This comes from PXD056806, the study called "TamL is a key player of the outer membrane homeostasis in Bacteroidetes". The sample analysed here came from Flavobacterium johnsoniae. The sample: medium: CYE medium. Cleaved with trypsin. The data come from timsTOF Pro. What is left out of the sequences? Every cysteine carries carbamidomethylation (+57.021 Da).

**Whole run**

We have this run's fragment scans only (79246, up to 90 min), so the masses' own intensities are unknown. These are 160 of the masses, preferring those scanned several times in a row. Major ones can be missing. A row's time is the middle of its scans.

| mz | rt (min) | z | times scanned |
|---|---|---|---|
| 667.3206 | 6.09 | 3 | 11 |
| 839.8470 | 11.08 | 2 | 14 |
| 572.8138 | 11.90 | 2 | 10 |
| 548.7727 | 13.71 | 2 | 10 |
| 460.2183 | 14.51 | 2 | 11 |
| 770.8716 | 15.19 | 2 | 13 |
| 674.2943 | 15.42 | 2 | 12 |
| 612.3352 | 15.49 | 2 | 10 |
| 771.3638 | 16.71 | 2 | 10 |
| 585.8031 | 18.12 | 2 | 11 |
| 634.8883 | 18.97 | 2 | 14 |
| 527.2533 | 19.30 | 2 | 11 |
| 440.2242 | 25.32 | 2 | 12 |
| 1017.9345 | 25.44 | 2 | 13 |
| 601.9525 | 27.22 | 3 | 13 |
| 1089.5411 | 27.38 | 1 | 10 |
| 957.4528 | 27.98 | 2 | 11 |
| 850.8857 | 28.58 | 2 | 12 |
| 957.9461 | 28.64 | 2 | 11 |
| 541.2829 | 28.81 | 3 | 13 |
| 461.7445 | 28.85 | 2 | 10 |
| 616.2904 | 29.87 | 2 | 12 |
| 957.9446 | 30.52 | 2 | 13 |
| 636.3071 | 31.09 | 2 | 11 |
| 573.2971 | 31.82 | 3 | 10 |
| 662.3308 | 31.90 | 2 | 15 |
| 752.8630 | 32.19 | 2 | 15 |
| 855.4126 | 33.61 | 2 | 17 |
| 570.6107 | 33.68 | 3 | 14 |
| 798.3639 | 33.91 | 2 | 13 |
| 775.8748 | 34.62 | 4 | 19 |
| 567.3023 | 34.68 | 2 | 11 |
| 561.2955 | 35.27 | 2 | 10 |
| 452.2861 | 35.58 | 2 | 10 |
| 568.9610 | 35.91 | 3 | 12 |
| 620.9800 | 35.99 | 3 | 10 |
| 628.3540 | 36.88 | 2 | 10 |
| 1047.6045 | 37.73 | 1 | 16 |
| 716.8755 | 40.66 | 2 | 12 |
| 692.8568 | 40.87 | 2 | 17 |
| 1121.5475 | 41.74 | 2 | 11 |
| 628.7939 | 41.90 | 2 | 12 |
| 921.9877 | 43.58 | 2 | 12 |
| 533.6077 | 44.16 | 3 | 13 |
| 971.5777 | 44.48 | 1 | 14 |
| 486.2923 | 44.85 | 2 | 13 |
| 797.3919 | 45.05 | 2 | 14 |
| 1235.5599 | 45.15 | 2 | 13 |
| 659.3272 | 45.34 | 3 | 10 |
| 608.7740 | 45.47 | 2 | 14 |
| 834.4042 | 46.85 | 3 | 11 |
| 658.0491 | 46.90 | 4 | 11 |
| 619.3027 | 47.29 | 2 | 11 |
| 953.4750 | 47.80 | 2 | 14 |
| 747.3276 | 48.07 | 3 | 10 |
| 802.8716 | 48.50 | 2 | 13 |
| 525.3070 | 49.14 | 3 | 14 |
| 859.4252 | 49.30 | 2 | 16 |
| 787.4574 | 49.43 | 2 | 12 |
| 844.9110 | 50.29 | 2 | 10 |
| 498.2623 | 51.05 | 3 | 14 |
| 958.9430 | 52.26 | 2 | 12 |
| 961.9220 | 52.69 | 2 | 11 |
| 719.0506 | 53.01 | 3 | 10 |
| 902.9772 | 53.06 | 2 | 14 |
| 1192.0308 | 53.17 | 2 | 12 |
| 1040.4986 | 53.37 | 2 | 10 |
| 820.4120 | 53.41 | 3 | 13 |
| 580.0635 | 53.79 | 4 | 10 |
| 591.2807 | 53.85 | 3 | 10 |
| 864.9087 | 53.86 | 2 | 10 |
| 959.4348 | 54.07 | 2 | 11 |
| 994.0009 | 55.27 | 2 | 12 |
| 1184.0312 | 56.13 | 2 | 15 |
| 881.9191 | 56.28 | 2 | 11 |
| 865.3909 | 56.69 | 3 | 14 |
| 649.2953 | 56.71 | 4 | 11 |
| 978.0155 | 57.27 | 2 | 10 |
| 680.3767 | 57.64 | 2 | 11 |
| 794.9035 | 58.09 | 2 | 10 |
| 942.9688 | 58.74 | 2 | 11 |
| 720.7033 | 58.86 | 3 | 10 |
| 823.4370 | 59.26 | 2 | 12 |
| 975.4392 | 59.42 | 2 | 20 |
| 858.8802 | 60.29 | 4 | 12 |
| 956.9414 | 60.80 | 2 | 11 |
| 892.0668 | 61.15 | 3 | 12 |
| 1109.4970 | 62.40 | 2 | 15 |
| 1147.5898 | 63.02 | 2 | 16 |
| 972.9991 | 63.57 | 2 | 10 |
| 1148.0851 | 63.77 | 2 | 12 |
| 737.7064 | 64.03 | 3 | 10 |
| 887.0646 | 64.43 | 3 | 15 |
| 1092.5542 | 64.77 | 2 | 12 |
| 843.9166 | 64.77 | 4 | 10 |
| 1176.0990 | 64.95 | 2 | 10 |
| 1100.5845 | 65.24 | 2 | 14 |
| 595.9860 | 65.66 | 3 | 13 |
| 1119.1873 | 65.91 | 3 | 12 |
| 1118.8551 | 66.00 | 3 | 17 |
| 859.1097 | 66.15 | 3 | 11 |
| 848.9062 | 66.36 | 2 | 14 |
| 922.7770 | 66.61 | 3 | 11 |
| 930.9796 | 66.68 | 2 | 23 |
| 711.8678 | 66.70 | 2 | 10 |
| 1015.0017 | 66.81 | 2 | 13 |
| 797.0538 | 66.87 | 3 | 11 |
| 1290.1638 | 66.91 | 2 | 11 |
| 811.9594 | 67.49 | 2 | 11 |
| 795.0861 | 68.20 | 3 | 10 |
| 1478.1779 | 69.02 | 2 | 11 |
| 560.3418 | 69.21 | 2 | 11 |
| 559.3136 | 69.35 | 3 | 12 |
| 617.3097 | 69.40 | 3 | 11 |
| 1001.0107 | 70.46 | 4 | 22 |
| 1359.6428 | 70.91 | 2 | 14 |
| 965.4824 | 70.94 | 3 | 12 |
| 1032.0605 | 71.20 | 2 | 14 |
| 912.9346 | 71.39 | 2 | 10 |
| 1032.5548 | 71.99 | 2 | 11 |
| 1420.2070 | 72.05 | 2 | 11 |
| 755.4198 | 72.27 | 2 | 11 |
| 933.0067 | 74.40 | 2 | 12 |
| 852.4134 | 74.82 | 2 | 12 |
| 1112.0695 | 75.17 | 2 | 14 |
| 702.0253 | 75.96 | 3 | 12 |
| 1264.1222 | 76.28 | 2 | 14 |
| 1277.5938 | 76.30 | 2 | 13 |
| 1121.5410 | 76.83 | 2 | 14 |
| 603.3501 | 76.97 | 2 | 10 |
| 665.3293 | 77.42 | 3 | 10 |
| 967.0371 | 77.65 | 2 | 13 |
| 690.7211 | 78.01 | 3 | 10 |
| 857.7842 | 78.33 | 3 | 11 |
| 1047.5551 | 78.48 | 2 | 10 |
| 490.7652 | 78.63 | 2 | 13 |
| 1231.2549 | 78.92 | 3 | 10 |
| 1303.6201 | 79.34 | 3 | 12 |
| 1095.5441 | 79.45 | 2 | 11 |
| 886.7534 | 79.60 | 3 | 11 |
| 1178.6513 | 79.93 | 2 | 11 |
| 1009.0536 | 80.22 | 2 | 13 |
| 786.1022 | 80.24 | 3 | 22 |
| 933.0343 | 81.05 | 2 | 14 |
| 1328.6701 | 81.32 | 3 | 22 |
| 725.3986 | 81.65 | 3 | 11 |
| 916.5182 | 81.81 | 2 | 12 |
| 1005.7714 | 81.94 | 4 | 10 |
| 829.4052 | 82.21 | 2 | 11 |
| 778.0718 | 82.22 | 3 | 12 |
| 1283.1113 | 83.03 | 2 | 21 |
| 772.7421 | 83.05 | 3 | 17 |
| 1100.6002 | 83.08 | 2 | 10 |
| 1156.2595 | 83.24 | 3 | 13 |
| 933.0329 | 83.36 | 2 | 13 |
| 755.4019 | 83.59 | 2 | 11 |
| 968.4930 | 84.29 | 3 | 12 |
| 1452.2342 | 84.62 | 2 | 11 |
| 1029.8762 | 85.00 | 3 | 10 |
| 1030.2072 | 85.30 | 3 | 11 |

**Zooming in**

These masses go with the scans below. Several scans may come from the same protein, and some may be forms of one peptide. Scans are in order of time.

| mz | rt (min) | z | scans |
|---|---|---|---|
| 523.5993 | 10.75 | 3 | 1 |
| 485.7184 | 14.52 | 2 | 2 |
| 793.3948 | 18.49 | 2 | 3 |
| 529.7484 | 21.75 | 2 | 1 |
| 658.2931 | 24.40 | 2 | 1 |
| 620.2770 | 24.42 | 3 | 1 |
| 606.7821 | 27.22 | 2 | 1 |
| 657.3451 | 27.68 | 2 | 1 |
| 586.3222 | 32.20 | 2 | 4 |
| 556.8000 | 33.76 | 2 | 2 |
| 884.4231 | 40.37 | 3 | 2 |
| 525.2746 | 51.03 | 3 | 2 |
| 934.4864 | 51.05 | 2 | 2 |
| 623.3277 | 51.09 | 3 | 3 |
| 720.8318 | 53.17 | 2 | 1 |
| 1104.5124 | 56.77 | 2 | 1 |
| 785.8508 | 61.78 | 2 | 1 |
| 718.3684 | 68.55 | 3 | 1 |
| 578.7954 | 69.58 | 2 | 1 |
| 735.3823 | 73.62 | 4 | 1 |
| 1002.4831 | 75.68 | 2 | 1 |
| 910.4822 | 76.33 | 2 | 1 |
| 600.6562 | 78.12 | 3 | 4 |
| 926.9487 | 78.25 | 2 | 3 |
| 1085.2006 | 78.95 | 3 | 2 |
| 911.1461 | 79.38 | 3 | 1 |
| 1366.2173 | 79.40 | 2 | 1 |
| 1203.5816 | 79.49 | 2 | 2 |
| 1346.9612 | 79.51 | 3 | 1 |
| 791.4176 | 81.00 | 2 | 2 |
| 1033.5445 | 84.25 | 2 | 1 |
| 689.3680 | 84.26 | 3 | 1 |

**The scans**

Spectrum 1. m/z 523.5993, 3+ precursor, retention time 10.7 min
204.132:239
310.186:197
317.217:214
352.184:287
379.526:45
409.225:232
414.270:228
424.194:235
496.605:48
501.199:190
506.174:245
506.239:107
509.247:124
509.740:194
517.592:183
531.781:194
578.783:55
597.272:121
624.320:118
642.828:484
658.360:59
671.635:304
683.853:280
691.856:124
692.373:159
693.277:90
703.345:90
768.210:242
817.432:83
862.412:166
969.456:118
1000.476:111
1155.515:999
Marked peaks:
ion	m/z
y2	204.13
y3	317.22
y4	414.27
y7	817.43
y7++	409.23
y12++	691.86
b9++	509.74
b10	1155.52
b5-H2O	506.24
precursor-H2O+++	517.59
Likeliest peptide: GEVHTVEHEHPLGK (prob. 0.85)

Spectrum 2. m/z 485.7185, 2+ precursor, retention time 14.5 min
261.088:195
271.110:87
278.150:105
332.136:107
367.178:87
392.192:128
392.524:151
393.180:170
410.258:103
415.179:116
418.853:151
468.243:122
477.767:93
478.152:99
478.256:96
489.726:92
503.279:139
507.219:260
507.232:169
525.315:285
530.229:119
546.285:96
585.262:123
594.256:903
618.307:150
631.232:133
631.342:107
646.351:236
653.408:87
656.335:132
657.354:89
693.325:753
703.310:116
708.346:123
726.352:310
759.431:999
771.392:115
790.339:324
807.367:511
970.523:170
Marked peaks:
ion	m/z
y2	278.15
y3	393.18
y4	507.22
y5	594.26
y6	693.33
y7	807.37
y7-NH3	790.34
b2-NH3	261.09
Likeliest peptide: YNVSNDMK (prob. 0.99)

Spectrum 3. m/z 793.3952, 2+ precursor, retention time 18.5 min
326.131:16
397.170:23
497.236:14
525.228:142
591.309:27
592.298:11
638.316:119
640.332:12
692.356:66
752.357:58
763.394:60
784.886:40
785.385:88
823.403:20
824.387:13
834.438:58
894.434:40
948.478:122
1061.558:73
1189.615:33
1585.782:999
Marked peaks: -
Likeliest peptide: unknown

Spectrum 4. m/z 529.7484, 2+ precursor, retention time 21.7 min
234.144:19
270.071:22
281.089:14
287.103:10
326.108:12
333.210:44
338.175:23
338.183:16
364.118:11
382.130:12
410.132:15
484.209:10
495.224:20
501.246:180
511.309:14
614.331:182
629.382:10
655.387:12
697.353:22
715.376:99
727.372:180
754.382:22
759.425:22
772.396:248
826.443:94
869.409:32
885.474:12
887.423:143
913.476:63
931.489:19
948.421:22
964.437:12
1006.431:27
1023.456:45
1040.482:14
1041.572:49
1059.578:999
Marked peaks:
ion	m/z
y2	338.18
y3	501.25
y4	614.33
y5	715.38
y6	772.40
y7	887.42
b3	287.10
y3-NH3	484.21
y5-H2O	697.35
y6-H2O	754.38
y7-H2O	869.41
b3-NH3	270.07
b4-H2O	326.11
Likeliest peptide: GNDGTLYYR (prob. 0.99)

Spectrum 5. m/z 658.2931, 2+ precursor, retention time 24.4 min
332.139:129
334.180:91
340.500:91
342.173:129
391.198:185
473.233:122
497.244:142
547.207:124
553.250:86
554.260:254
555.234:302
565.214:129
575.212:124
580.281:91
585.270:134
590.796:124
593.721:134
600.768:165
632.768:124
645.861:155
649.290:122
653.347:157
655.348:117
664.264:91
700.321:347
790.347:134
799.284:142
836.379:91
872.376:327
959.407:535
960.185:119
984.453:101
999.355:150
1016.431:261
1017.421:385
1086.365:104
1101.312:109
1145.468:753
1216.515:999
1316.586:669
Marked peaks: -
Likeliest peptide: unidentified

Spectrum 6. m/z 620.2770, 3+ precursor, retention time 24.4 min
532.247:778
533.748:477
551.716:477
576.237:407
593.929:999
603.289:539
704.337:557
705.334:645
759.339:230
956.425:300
Marked peaks:
ion	m/z
y4	532.25
y5	603.29
y6	704.34
y12-H2O++	705.33
Likeliest peptide: DSNDKETTTYTAPEMR (prob. 0.60)

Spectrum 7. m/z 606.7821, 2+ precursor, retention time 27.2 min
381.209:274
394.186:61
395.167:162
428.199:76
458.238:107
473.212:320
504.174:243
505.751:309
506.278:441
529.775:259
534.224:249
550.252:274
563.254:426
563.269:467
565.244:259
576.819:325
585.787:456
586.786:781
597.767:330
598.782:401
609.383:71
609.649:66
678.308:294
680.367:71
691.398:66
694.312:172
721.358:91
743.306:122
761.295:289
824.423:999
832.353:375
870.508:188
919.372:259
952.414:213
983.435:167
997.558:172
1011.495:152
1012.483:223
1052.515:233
Marked peaks:
ion	m/z
y3	381.21
y7	824.42
y8++	505.75
y9++	563.27
b4	504.17
b6	761.30
b7	832.35
b6-H2O	743.31
precursor-H2O++	597.77
Likeliest peptide: SDWDKEAFSK (prob. 0.99)

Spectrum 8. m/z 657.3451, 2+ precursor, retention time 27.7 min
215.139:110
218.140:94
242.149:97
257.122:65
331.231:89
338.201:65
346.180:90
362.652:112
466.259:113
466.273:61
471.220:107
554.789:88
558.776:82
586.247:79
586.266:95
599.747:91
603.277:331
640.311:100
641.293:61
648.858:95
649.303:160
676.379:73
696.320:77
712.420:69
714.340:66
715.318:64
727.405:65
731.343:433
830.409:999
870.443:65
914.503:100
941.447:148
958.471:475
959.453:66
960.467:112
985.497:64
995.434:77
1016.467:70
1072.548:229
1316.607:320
Marked peaks:
ion	m/z
y3	346.18
y5	603.28
y6	731.34
y7	830.41
y8	958.47
y5-NH3	586.27
y8-NH3	941.45
y8-NH3++	471.22
b3-H2O	338.20
b4-H2O	466.27
a2	215.14
internal LQ	242.15
internal QQ	257.12
Likeliest peptide: EILQVQQEGNR (prob. 0.99)

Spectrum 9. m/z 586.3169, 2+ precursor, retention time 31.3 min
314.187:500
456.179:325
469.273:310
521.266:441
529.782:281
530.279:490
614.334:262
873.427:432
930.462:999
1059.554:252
Marked peaks:
ion	m/z
y4	614.33
y6	873.43
y7	930.46
y8++	529.78
y8-NH3++	521.27
Likeliest peptide: IKGQMYYLR (prob. 0.99)

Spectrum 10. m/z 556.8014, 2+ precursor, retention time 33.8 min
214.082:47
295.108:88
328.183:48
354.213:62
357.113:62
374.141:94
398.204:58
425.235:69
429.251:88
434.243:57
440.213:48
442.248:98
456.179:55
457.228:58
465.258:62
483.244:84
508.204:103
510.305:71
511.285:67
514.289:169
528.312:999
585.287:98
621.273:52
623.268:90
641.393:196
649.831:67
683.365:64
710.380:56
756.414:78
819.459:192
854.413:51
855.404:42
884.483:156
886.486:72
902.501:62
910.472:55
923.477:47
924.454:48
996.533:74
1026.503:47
Marked peaks:
ion	m/z
y5	528.31
y6	641.39
y7	756.41
y8	884.48
b5	585.29
y5-NH3	511.29
internal DIPN	440.21
Likeliest peptide: VEQDIPNIGK (prob. 0.90)

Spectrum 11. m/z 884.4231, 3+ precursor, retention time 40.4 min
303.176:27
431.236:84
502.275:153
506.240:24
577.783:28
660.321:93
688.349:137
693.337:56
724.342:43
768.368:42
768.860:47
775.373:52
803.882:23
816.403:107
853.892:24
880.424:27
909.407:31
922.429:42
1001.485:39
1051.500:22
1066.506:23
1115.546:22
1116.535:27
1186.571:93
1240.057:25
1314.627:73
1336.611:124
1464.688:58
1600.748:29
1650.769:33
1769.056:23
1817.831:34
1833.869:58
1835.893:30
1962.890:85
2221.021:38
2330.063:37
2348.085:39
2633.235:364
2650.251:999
Marked peaks: -
Likeliest peptide: none found
Several fragments fit a peptide of similar m/z: FKQDAANFQSQAQANGQQWAQQR/3 at m/z 884.09, with y2 303.18, y3 431.24, y4 502.28, y5 688.35, b7 775.37, y8 1001.49, y10 1186.57, y11 1314.63, b13 1464.69, y14 1600.75, b21 2348.09

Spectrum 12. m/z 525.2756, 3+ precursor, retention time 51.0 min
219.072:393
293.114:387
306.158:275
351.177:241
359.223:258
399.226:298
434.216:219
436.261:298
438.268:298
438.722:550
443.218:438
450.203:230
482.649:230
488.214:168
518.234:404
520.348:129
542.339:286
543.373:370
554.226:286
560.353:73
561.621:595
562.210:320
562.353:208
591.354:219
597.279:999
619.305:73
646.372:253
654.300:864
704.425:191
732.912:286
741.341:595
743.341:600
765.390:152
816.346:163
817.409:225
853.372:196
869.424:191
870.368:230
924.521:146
Marked peaks:
ion	m/z
y2	306.16
y3	434.22
y4	597.28
y5	654.30
y7	870.37
b6	704.43
Likeliest peptide: LKLSVYESGYQMR (prob. 0.99)

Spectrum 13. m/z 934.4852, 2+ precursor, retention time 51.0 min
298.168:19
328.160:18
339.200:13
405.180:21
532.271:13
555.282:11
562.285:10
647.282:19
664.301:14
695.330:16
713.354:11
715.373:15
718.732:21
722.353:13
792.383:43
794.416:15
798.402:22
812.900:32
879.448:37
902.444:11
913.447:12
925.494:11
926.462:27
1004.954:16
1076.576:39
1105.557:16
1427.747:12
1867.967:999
Marked peaks:
ion	m/z
y5	532.27
y6	695.33
y7	792.38
b11	1076.58
Likeliest peptide: AAINAHSVNVVPYVNGDK (prob. 0.60)

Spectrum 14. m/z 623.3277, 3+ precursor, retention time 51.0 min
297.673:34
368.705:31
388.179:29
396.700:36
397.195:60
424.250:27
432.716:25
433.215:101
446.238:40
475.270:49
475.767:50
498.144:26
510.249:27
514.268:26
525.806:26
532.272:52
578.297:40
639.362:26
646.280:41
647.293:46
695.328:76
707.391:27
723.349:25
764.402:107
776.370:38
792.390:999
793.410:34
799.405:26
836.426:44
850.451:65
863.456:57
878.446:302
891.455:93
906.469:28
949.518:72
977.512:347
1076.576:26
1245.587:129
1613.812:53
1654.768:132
Marked peaks:
ion	m/z
y5	532.27
y6	695.33
y7	792.39
y7++	396.70
y8	891.46
y8++	446.24
y16++	863.46
b6	578.30
b8	764.40
b9	878.45
b10	977.51
b11	1076.58
y5-H2O	514.27
y7-NH3++	388.18
a9	850.45
a10	949.52
internal PYVNGD	646.28
Likeliest peptide: AAINAHSVNVVPYVNGDK (prob. 0.90)

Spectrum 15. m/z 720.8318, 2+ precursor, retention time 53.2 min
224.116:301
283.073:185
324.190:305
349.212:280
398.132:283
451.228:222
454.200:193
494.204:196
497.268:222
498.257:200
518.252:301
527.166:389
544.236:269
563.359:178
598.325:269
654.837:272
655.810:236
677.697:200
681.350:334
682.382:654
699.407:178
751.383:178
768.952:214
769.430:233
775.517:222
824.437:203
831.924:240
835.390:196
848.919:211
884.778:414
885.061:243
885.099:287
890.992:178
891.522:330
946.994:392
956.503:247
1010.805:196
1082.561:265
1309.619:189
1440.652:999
Marked peaks:
ion	m/z
y6	682.38
y10	1082.56
b4-H2O	398.13
b5-H2O	527.17
precursor	1440.65
Likeliest peptide: ENDGEDVVHLVTN (prob. 0.60)

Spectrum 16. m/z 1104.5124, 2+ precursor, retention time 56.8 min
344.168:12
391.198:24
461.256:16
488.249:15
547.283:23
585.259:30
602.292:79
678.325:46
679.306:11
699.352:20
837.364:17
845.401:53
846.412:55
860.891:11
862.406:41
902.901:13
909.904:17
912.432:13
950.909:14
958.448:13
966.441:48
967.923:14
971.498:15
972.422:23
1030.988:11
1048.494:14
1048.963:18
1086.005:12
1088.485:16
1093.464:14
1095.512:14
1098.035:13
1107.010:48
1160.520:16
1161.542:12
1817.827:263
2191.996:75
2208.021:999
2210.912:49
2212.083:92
Marked peaks:
ion	m/z
y5	547.28
y6	678.33
y8	846.41
y15++	860.89
y16	1817.83
y17++	966.44
b3	391.20
b4	488.25
b5	602.29
b6	699.35
b7	862.41
b8	1048.49
b5-NH3	585.26
b9-NH3	1088.49
precursor-H2O++	1095.51
precursor	2208.02
Likeliest peptide: IYNPNPYWGEQPAMSANQK (prob. 0.99)

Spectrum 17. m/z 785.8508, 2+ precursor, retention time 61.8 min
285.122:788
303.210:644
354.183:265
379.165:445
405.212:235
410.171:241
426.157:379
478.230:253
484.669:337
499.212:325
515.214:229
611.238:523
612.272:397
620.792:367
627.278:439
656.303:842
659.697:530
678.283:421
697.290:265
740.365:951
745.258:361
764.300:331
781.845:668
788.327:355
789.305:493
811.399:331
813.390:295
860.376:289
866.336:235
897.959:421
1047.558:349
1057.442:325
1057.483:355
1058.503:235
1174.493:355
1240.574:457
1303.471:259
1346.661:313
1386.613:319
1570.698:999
Marked peaks:
ion	m/z
y5	627.28
y6	740.37
y7	811.40
y11	1240.57
y11++	620.79
b6	515.21
y4-H2O	478.23
y11-NH3++	612.27
b5-H2O	410.17
b7-H2O	611.24
b11-H2O	1057.44
precursor	1570.70
Likeliest peptide: ADGSPSNMALMDFSK (prob. 0.90)

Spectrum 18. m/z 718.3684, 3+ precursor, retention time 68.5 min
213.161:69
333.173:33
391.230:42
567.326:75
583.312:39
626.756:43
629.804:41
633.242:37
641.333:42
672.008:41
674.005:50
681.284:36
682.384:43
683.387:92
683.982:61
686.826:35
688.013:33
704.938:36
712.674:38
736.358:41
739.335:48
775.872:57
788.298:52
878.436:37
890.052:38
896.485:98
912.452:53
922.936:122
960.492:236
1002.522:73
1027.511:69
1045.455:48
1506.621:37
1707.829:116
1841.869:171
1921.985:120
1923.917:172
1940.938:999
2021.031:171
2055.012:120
Marked peaks:
ion	m/z
y3	333.17
y5	583.31
y6	682.38
y7++	391.23
y8	896.49
y16	1841.87
y17	1940.94
y18++	1027.51
b2	213.16
b12++	686.83
b13++	736.36
b15	1707.83
b17++	960.49
b18	2021.03
y14-H2O++	775.87
y17-NH3	1923.92
b5-H2O	567.33
b18-NH3++	1002.52
Likeliest peptide: VIVSWKENDGEDVVHLVTN (prob. 0.99)

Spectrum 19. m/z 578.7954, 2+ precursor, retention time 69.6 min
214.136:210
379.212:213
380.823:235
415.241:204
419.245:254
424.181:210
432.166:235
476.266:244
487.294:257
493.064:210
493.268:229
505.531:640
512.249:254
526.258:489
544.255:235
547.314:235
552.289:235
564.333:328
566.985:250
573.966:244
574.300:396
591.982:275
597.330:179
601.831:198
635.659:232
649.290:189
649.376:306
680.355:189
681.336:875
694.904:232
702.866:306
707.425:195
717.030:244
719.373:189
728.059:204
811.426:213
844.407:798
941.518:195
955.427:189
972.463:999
Marked peaks:
ion	m/z
y3	419.25
y5	681.34
y6	844.41
y7	972.46
y7-NH3	955.43
Likeliest peptide: AIQYFDLMR (prob. 0.99)

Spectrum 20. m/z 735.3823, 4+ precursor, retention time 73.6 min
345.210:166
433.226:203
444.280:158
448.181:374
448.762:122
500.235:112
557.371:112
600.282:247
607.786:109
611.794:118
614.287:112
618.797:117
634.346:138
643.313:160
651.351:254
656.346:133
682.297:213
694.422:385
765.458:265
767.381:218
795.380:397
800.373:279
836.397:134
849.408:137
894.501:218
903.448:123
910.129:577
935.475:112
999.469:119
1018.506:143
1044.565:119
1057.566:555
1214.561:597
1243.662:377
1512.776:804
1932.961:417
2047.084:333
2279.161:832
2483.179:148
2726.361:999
Marked peaks:
ion	m/z
y3	345.21
y4	444.28
y5	557.37
y6	694.42
y7	765.46
y8	894.50
y9	1057.57
y13	1512.78
y20	2279.16
y24	2726.36
b6-NH3	643.31
internal FAND	448.18
Likeliest peptide: VIFANDPHIGFSQPATWYEAHIVTPK (prob. 0.90)

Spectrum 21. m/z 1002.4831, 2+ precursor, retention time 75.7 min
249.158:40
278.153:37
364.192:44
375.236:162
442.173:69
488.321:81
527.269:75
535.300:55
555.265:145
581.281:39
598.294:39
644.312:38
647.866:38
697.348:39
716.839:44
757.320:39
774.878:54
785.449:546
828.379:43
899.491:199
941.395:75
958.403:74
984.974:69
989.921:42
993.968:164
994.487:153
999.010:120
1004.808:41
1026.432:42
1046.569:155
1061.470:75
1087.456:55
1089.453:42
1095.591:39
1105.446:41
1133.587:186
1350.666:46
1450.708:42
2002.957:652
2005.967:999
Marked peaks:
ion	m/z
y3	375.24
y4	488.32
y7	785.45
y8	899.49
y9	1046.57
y10	1133.59
b3	442.17
b4	555.27
b6	757.32
b8	958.40
b9	1105.45
y13-NH3++	716.84
b9-H2O	1087.46
a4	527.27
precursor-NH3++	993.97
Likeliest peptide: MFYISDNSFNPEAITVR (prob. 0.99)

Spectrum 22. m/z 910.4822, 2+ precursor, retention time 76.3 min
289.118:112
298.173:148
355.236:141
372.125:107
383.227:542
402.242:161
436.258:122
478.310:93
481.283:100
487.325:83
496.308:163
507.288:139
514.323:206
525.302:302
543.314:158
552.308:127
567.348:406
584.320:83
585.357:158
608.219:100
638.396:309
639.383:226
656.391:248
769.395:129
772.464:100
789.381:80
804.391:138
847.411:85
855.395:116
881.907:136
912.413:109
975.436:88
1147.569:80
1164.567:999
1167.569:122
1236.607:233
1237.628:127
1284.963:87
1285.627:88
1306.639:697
Marked peaks:
ion	m/z
y11	1164.57
y13	1306.64
b5	514.32
b6	585.36
b7	656.39
b4-H2O	383.23
b5-H2O	496.31
b6-H2O	567.35
Likeliest peptide: SISLIAAPGLNVMYGDAK (prob. 0.60)

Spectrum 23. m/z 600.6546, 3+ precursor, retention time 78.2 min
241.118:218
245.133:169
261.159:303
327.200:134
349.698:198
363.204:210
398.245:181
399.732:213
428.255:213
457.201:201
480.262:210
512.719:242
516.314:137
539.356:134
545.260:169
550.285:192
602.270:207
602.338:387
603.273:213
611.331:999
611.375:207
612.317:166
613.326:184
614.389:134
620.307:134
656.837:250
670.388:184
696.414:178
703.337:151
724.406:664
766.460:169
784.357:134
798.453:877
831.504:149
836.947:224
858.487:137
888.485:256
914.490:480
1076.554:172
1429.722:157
Marked peaks:
ion	m/z
y6	798.45
y6++	399.73
y8	1076.55
b6	611.33
b7	724.41
b10++	550.29
b5-NH3	480.26
a7	696.41
Likeliest peptide: RPTAANLYDPFLFFK (prob. 0.90)

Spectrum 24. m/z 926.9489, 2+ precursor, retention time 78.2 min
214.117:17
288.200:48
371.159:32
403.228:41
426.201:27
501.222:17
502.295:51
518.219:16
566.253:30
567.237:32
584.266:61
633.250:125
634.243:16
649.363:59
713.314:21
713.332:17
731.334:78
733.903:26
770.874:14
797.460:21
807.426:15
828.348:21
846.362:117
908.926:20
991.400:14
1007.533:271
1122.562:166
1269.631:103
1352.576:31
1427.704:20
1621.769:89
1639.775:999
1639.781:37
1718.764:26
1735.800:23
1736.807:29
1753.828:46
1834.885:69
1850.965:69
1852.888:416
Marked peaks:
ion	m/z
y2	288.20
y3	403.23
y4	502.30
y5	649.36
y8	1007.53
y9	1122.56
y10	1269.63
y12	1427.70
y14	1639.78
y15	1753.83
b2	214.12
b4	426.20
b6	584.27
b7	731.33
b8	846.36
y14-H2O	1621.77
y15-H2O	1735.80
y15-NH3	1736.81
b6-H2O	566.25
b6-NH3	567.24
b7-H2O	713.33
b8-H2O	828.35
precursor	1852.89
internal PDGT	371.16
internal PDGTFD	633.25
Likeliest peptide: VNPDGTFDPNFFVDLR (prob. 0.99)

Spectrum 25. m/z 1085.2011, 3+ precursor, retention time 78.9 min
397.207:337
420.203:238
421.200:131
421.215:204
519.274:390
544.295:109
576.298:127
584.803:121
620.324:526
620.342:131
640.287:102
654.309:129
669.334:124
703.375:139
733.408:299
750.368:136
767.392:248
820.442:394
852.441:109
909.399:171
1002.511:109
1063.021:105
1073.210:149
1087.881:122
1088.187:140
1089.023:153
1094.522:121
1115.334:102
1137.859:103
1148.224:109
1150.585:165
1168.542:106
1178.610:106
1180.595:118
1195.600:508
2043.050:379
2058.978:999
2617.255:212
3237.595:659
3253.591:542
Marked peaks:
ion	m/z
y4	420.20
y5	519.27
y6	620.32
y7	733.41
y8	820.44
y11	1150.59
y14++	750.37
y19	2058.98
b5	654.31
b6	767.39
b10	1195.60
b23-NH3	2617.26
internal PLAD	397.21
Likeliest peptide: VYLYDLTNNVPLADYYADQTTSLTVGDTK (prob. 0.90)

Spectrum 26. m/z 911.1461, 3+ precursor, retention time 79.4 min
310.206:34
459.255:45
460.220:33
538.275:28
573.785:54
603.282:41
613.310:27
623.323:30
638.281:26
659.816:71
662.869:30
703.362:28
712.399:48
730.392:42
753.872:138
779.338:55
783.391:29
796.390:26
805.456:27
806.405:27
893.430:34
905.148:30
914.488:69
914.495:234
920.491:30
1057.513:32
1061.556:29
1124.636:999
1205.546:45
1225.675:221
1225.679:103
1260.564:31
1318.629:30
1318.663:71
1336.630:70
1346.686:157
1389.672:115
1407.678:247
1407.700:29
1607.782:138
Marked peaks:
ion	m/z
y9	914.50
y11	1124.64
y12	1225.68
y13++	662.87
y16++	805.46
y18++	920.49
b4	460.22
b7	779.34
b12	1336.63
b13	1407.68
b15	1607.78
b11-H2O	1205.55
b12-H2O	1318.63
b13-H2O	1389.67
precursor-H2O+++	905.15
Likeliest peptide: FNPTSMTITETIAVTPLPLSNDAAVK (prob. 0.90)

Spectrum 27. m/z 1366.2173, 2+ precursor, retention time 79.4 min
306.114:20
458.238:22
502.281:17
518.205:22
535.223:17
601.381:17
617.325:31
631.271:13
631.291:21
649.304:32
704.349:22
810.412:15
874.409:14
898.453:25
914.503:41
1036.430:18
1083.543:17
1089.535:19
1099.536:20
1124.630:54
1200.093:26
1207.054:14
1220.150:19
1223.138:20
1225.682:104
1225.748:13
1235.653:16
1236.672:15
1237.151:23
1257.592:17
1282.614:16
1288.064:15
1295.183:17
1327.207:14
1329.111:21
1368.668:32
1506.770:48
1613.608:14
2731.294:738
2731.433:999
Same neutral mass as scan 26, at another charge and at about the same time. Recurring here: scan 26's y9, y11 and y12.
Marked peaks:
ion	m/z
y6	617.33
y7	704.35
y9	914.50
y11	1124.63
y12	1225.68
y24++	1235.65
b14	1506.77
b8-H2O	874.41
precursor	2731.43
Likeliest peptide: FNPTSMTITETIAVTPLPLSNDAAVK (prob. 0.60)

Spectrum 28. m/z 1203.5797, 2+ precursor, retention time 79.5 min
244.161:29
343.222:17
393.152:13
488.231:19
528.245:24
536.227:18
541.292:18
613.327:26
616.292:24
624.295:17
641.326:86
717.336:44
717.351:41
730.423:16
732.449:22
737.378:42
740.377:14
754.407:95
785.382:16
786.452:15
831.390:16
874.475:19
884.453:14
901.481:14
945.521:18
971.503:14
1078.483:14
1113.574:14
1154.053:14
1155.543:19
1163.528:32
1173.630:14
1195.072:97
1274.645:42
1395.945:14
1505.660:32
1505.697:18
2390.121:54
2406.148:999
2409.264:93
Marked peaks:
ion	m/z
y2	244.16
y4	488.23
y6	616.29
y7	717.34
y11	1163.53
y14	1505.70
y21++	1154.05
b5	528.25
b6	641.33
b7	754.41
b8	901.48
b6-NH3	624.30
b7-NH3	737.38
b8-NH3	884.45
a6	613.33
precursor-NH3++	1195.07
precursor	2406.15
Likeliest peptide: VNEANLIFNIDSDLMTGADEPK (prob. 0.90)

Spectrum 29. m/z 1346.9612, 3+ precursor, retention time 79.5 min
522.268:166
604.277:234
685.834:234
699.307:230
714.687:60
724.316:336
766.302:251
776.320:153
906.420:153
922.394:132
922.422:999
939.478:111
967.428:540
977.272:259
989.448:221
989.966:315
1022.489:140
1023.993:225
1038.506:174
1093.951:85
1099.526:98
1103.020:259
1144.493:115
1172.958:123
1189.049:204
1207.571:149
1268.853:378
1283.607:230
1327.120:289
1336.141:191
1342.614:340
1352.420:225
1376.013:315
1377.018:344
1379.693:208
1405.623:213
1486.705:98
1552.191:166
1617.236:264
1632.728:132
Marked peaks:
ion	m/z
y4	522.27
y6	724.32
y8	922.42
y11	1207.57
y11++	604.28
y17++	967.43
y20++	1103.02
y24++	1327.12
Likeliest peptide: VEPFTSFEQYGTVYSVGTIDGVEYYGN[+0.9840]IPTDSNNFK (prob. 0.45); else VEPFTSFEQYGTVYSVGTIDGVEYYGNIPTDSNNFK isolated at M+1 (prob. 0.10)

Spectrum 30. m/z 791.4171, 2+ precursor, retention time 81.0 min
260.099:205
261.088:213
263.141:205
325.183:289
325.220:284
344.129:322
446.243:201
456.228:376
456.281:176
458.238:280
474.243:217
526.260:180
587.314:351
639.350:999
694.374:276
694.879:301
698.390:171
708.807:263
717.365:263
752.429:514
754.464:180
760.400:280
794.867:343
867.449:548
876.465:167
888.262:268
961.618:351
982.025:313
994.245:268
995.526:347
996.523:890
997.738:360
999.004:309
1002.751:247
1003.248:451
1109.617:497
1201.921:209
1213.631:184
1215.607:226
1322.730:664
Marked peaks:
ion	m/z
y4	526.26
y5	639.35
y6	752.43
y7	867.45
y8	995.53
y11	1322.73
b4	474.24
b5	587.31
b3-NH3	344.13
b4-H2O	456.23
a4	446.24
internal QTLI	456.28
Likeliest peptide: MQTLIQDLLTYSR (prob. 0.99)

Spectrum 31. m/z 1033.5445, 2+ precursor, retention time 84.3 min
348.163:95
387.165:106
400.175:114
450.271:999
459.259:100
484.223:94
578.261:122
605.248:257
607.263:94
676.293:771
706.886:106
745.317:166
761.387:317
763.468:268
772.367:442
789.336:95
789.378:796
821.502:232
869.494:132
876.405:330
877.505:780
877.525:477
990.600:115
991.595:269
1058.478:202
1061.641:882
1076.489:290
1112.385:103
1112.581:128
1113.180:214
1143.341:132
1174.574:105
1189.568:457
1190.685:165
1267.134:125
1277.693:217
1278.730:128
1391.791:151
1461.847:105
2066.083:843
Marked peaks:
ion	m/z
y4	450.27
y7	763.47
y9	877.51
y10	990.60
y11	1061.64
y12	1190.69
y13	1277.69
y15	1461.85
b6	605.25
b7	676.29
b8	789.38
b9	876.41
b11	1076.49
b12	1189.57
b11-H2O	1058.48
a8	761.39
precursor	2066.08
Likeliest peptide: GAAEFEAISEALGGSLIFVGK (prob. 0.90)

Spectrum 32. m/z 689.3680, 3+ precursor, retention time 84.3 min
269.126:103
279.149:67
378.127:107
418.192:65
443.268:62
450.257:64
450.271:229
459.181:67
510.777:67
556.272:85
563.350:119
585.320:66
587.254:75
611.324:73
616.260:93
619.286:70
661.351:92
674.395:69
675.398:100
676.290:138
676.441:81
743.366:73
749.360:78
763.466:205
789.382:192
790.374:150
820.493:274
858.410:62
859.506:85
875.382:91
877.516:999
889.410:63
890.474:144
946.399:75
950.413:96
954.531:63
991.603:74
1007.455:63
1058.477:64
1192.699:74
Same neutral mass as scan 31, at another charge and at about the same time. Shared peaks include scan 31's b7, b8, y4, y7 and y9.
Marked peaks:
ion	m/z
y4	450.27
y5	563.35
y6	676.44
y7	763.47
y8	820.49
y9	877.52
b7	676.29
b8	789.38
y9-H2O	859.51
b6-H2O	587.25
b9-H2O	858.41
b11-H2O	1058.48
Likeliest peptide: GAAEFEAISEALGGSLIFVGK (prob. 0.90)

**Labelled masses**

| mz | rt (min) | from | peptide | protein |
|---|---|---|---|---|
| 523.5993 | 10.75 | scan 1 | GEVHTVEHEHPLGK | Peptidase S45, penicillin amidase (A5FMN7) |
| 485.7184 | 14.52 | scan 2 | YNVSNDMK | Hypothetical lipoprotein (A5FF18) |
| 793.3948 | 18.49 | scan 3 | unlabelled | - |
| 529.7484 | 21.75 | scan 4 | GNDGTLYYR | Hypothetical lipoprotein (A5FF18) |
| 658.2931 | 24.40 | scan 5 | unlabelled | - |
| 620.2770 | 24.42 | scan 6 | DSNDKETTTYTAPEMR (uncertain) | Hypothetical lipoprotein (A5FLQ8), if the peptide is right |
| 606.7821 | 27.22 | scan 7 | SDWDKEAFSK | Peptidase S45, penicillin amidase (A5FMN7) |
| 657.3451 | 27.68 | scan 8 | EILQVQQEGNR | Cell filamentation protein Fic (A5FL01) |
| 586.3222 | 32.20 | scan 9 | IKGQMYYLR | RagB/SusD domain protein (A5FCG9) |
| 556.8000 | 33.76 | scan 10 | VEQDIPNIGK | Outer membrane protein-like protein (A5FFD1) |
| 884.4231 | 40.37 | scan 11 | unlabelled | - |
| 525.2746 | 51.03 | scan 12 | LKLSVYESGYQMR | Hypothetical lipoprotein (A5FLQ8) |
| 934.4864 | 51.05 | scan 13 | AAINAHSVNVVPYVNGDK (uncertain) | Hypothetical lipoprotein (A5FF18), if the peptide is right |
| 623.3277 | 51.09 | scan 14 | AAINAHSVNVVPYVNGDK | Hypothetical lipoprotein (A5FF18) |
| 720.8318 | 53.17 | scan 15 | ENDGEDVVHLVTN (uncertain) | Pyrimidine operon attenuation protein / uracil phosphoribosyltransferase (A0A1M5IAZ9), if the peptide is right |
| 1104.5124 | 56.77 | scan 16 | IYNPNPYWGEQPAMSANQK | Outer membrane protein beta-barrel domain-containing protein (A5FGZ4) |
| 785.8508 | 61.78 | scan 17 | ADGSPSNMALMDFSK | Hypothetical lipoprotein (A5FLQ8) |
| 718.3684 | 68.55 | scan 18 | VIVSWKENDGEDVVHLVTN | Pyrimidine operon attenuation protein / uracil phosphoribosyltransferase (A0A1M5IAZ9) |
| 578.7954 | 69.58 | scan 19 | AIQYFDLMR | RagB/SusD domain protein (A5FCG9) |
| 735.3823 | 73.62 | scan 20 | VIFANDPHIGFSQPATWYEAHIVTPK | Peptidase S45, penicillin amidase (A5FMN7) |
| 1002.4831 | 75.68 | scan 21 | MFYISDNSFNPEAITVR | RagB/SusD domain protein (A5FCG9) |
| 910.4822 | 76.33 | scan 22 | SISLIAAPGLNVMYGDAK (uncertain) | Peptidase S45, penicillin amidase (A5FMN7), if the peptide is right |
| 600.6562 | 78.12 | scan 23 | RPTAANLYDPFLFFK | RagB/SusD domain protein (A5FCG9) |
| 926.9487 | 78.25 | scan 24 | VNPDGTFDPNFFVDLR | Hypothetical lipoprotein (A5FF18) |
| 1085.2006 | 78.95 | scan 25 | VYLYDLTNNVPLADYYADQTTSLTVGDTK | Hypothetical lipoprotein (A5FLQ8) |
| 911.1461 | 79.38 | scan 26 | FNPTSMTITETIAVTPLPLSNDAAVK | Hypothetical lipoprotein (A5FF18) |
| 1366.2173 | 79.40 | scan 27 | FNPTSMTITETIAVTPLPLSNDAAVK (uncertain) | Hypothetical lipoprotein (A5FF18), if the peptide is right |
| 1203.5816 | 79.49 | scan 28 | VNEANLIFNIDSDLMTGADEPK | Hypothetical lipoprotein (A5FLQ8) |
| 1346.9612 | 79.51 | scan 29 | VEPFTSFEQYGTVYSVGTIDGVEYYGN[+0.9840]IPTDSNNFK (only a guess) | Hypothetical lipoprotein (A5FF18), if the peptide is right |
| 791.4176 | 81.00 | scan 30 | MQTLIQDLLTYSR | histidine kinase (A5FEJ6) |
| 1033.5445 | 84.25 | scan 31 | GAAEFEAISEALGGSLIFVGK | Hypothetical lipoprotein (A5FF18) |
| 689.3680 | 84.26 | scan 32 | GAAEFEAISEALGGSLIFVGK | Hypothetical lipoprotein (A5FF18) |

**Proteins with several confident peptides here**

- Scans 1, 7 and 20: 3 peptides of Peptidase S45, penicillin amidase (Fjoh_0502, A5FMN7). These scans cover residues 263-288, 525-534 and 675-688 of its 795 residues. Scan 22 may belong here too.
- Scans 2, 4, 14, 24, 26, 31 and 32: 6 peptides of Hypothetical lipoprotein (Fjoh_3180, A5FF18). These scans cover residues 103-110, 152-177, 239-247, 273-306 and 385-405 of its 407 residues. Scans 13, 27 and 29 may belong here too.
- Scans 9, 19, 21 and 23: 4 peptides of RagB/SusD domain protein (Fjoh_4094, A5FCG9). These scans cover residues 153-170, 293-309 and 358-372 of its 666 residues.
- Scans 12, 17, 25 and 28: 4 peptides of Hypothetical lipoprotein (Fjoh_0823, A5FLQ8). These scans cover residues 139-151, 263-277, 377-398 and 400-428 of its 538 residues. Scan 6 may belong here too.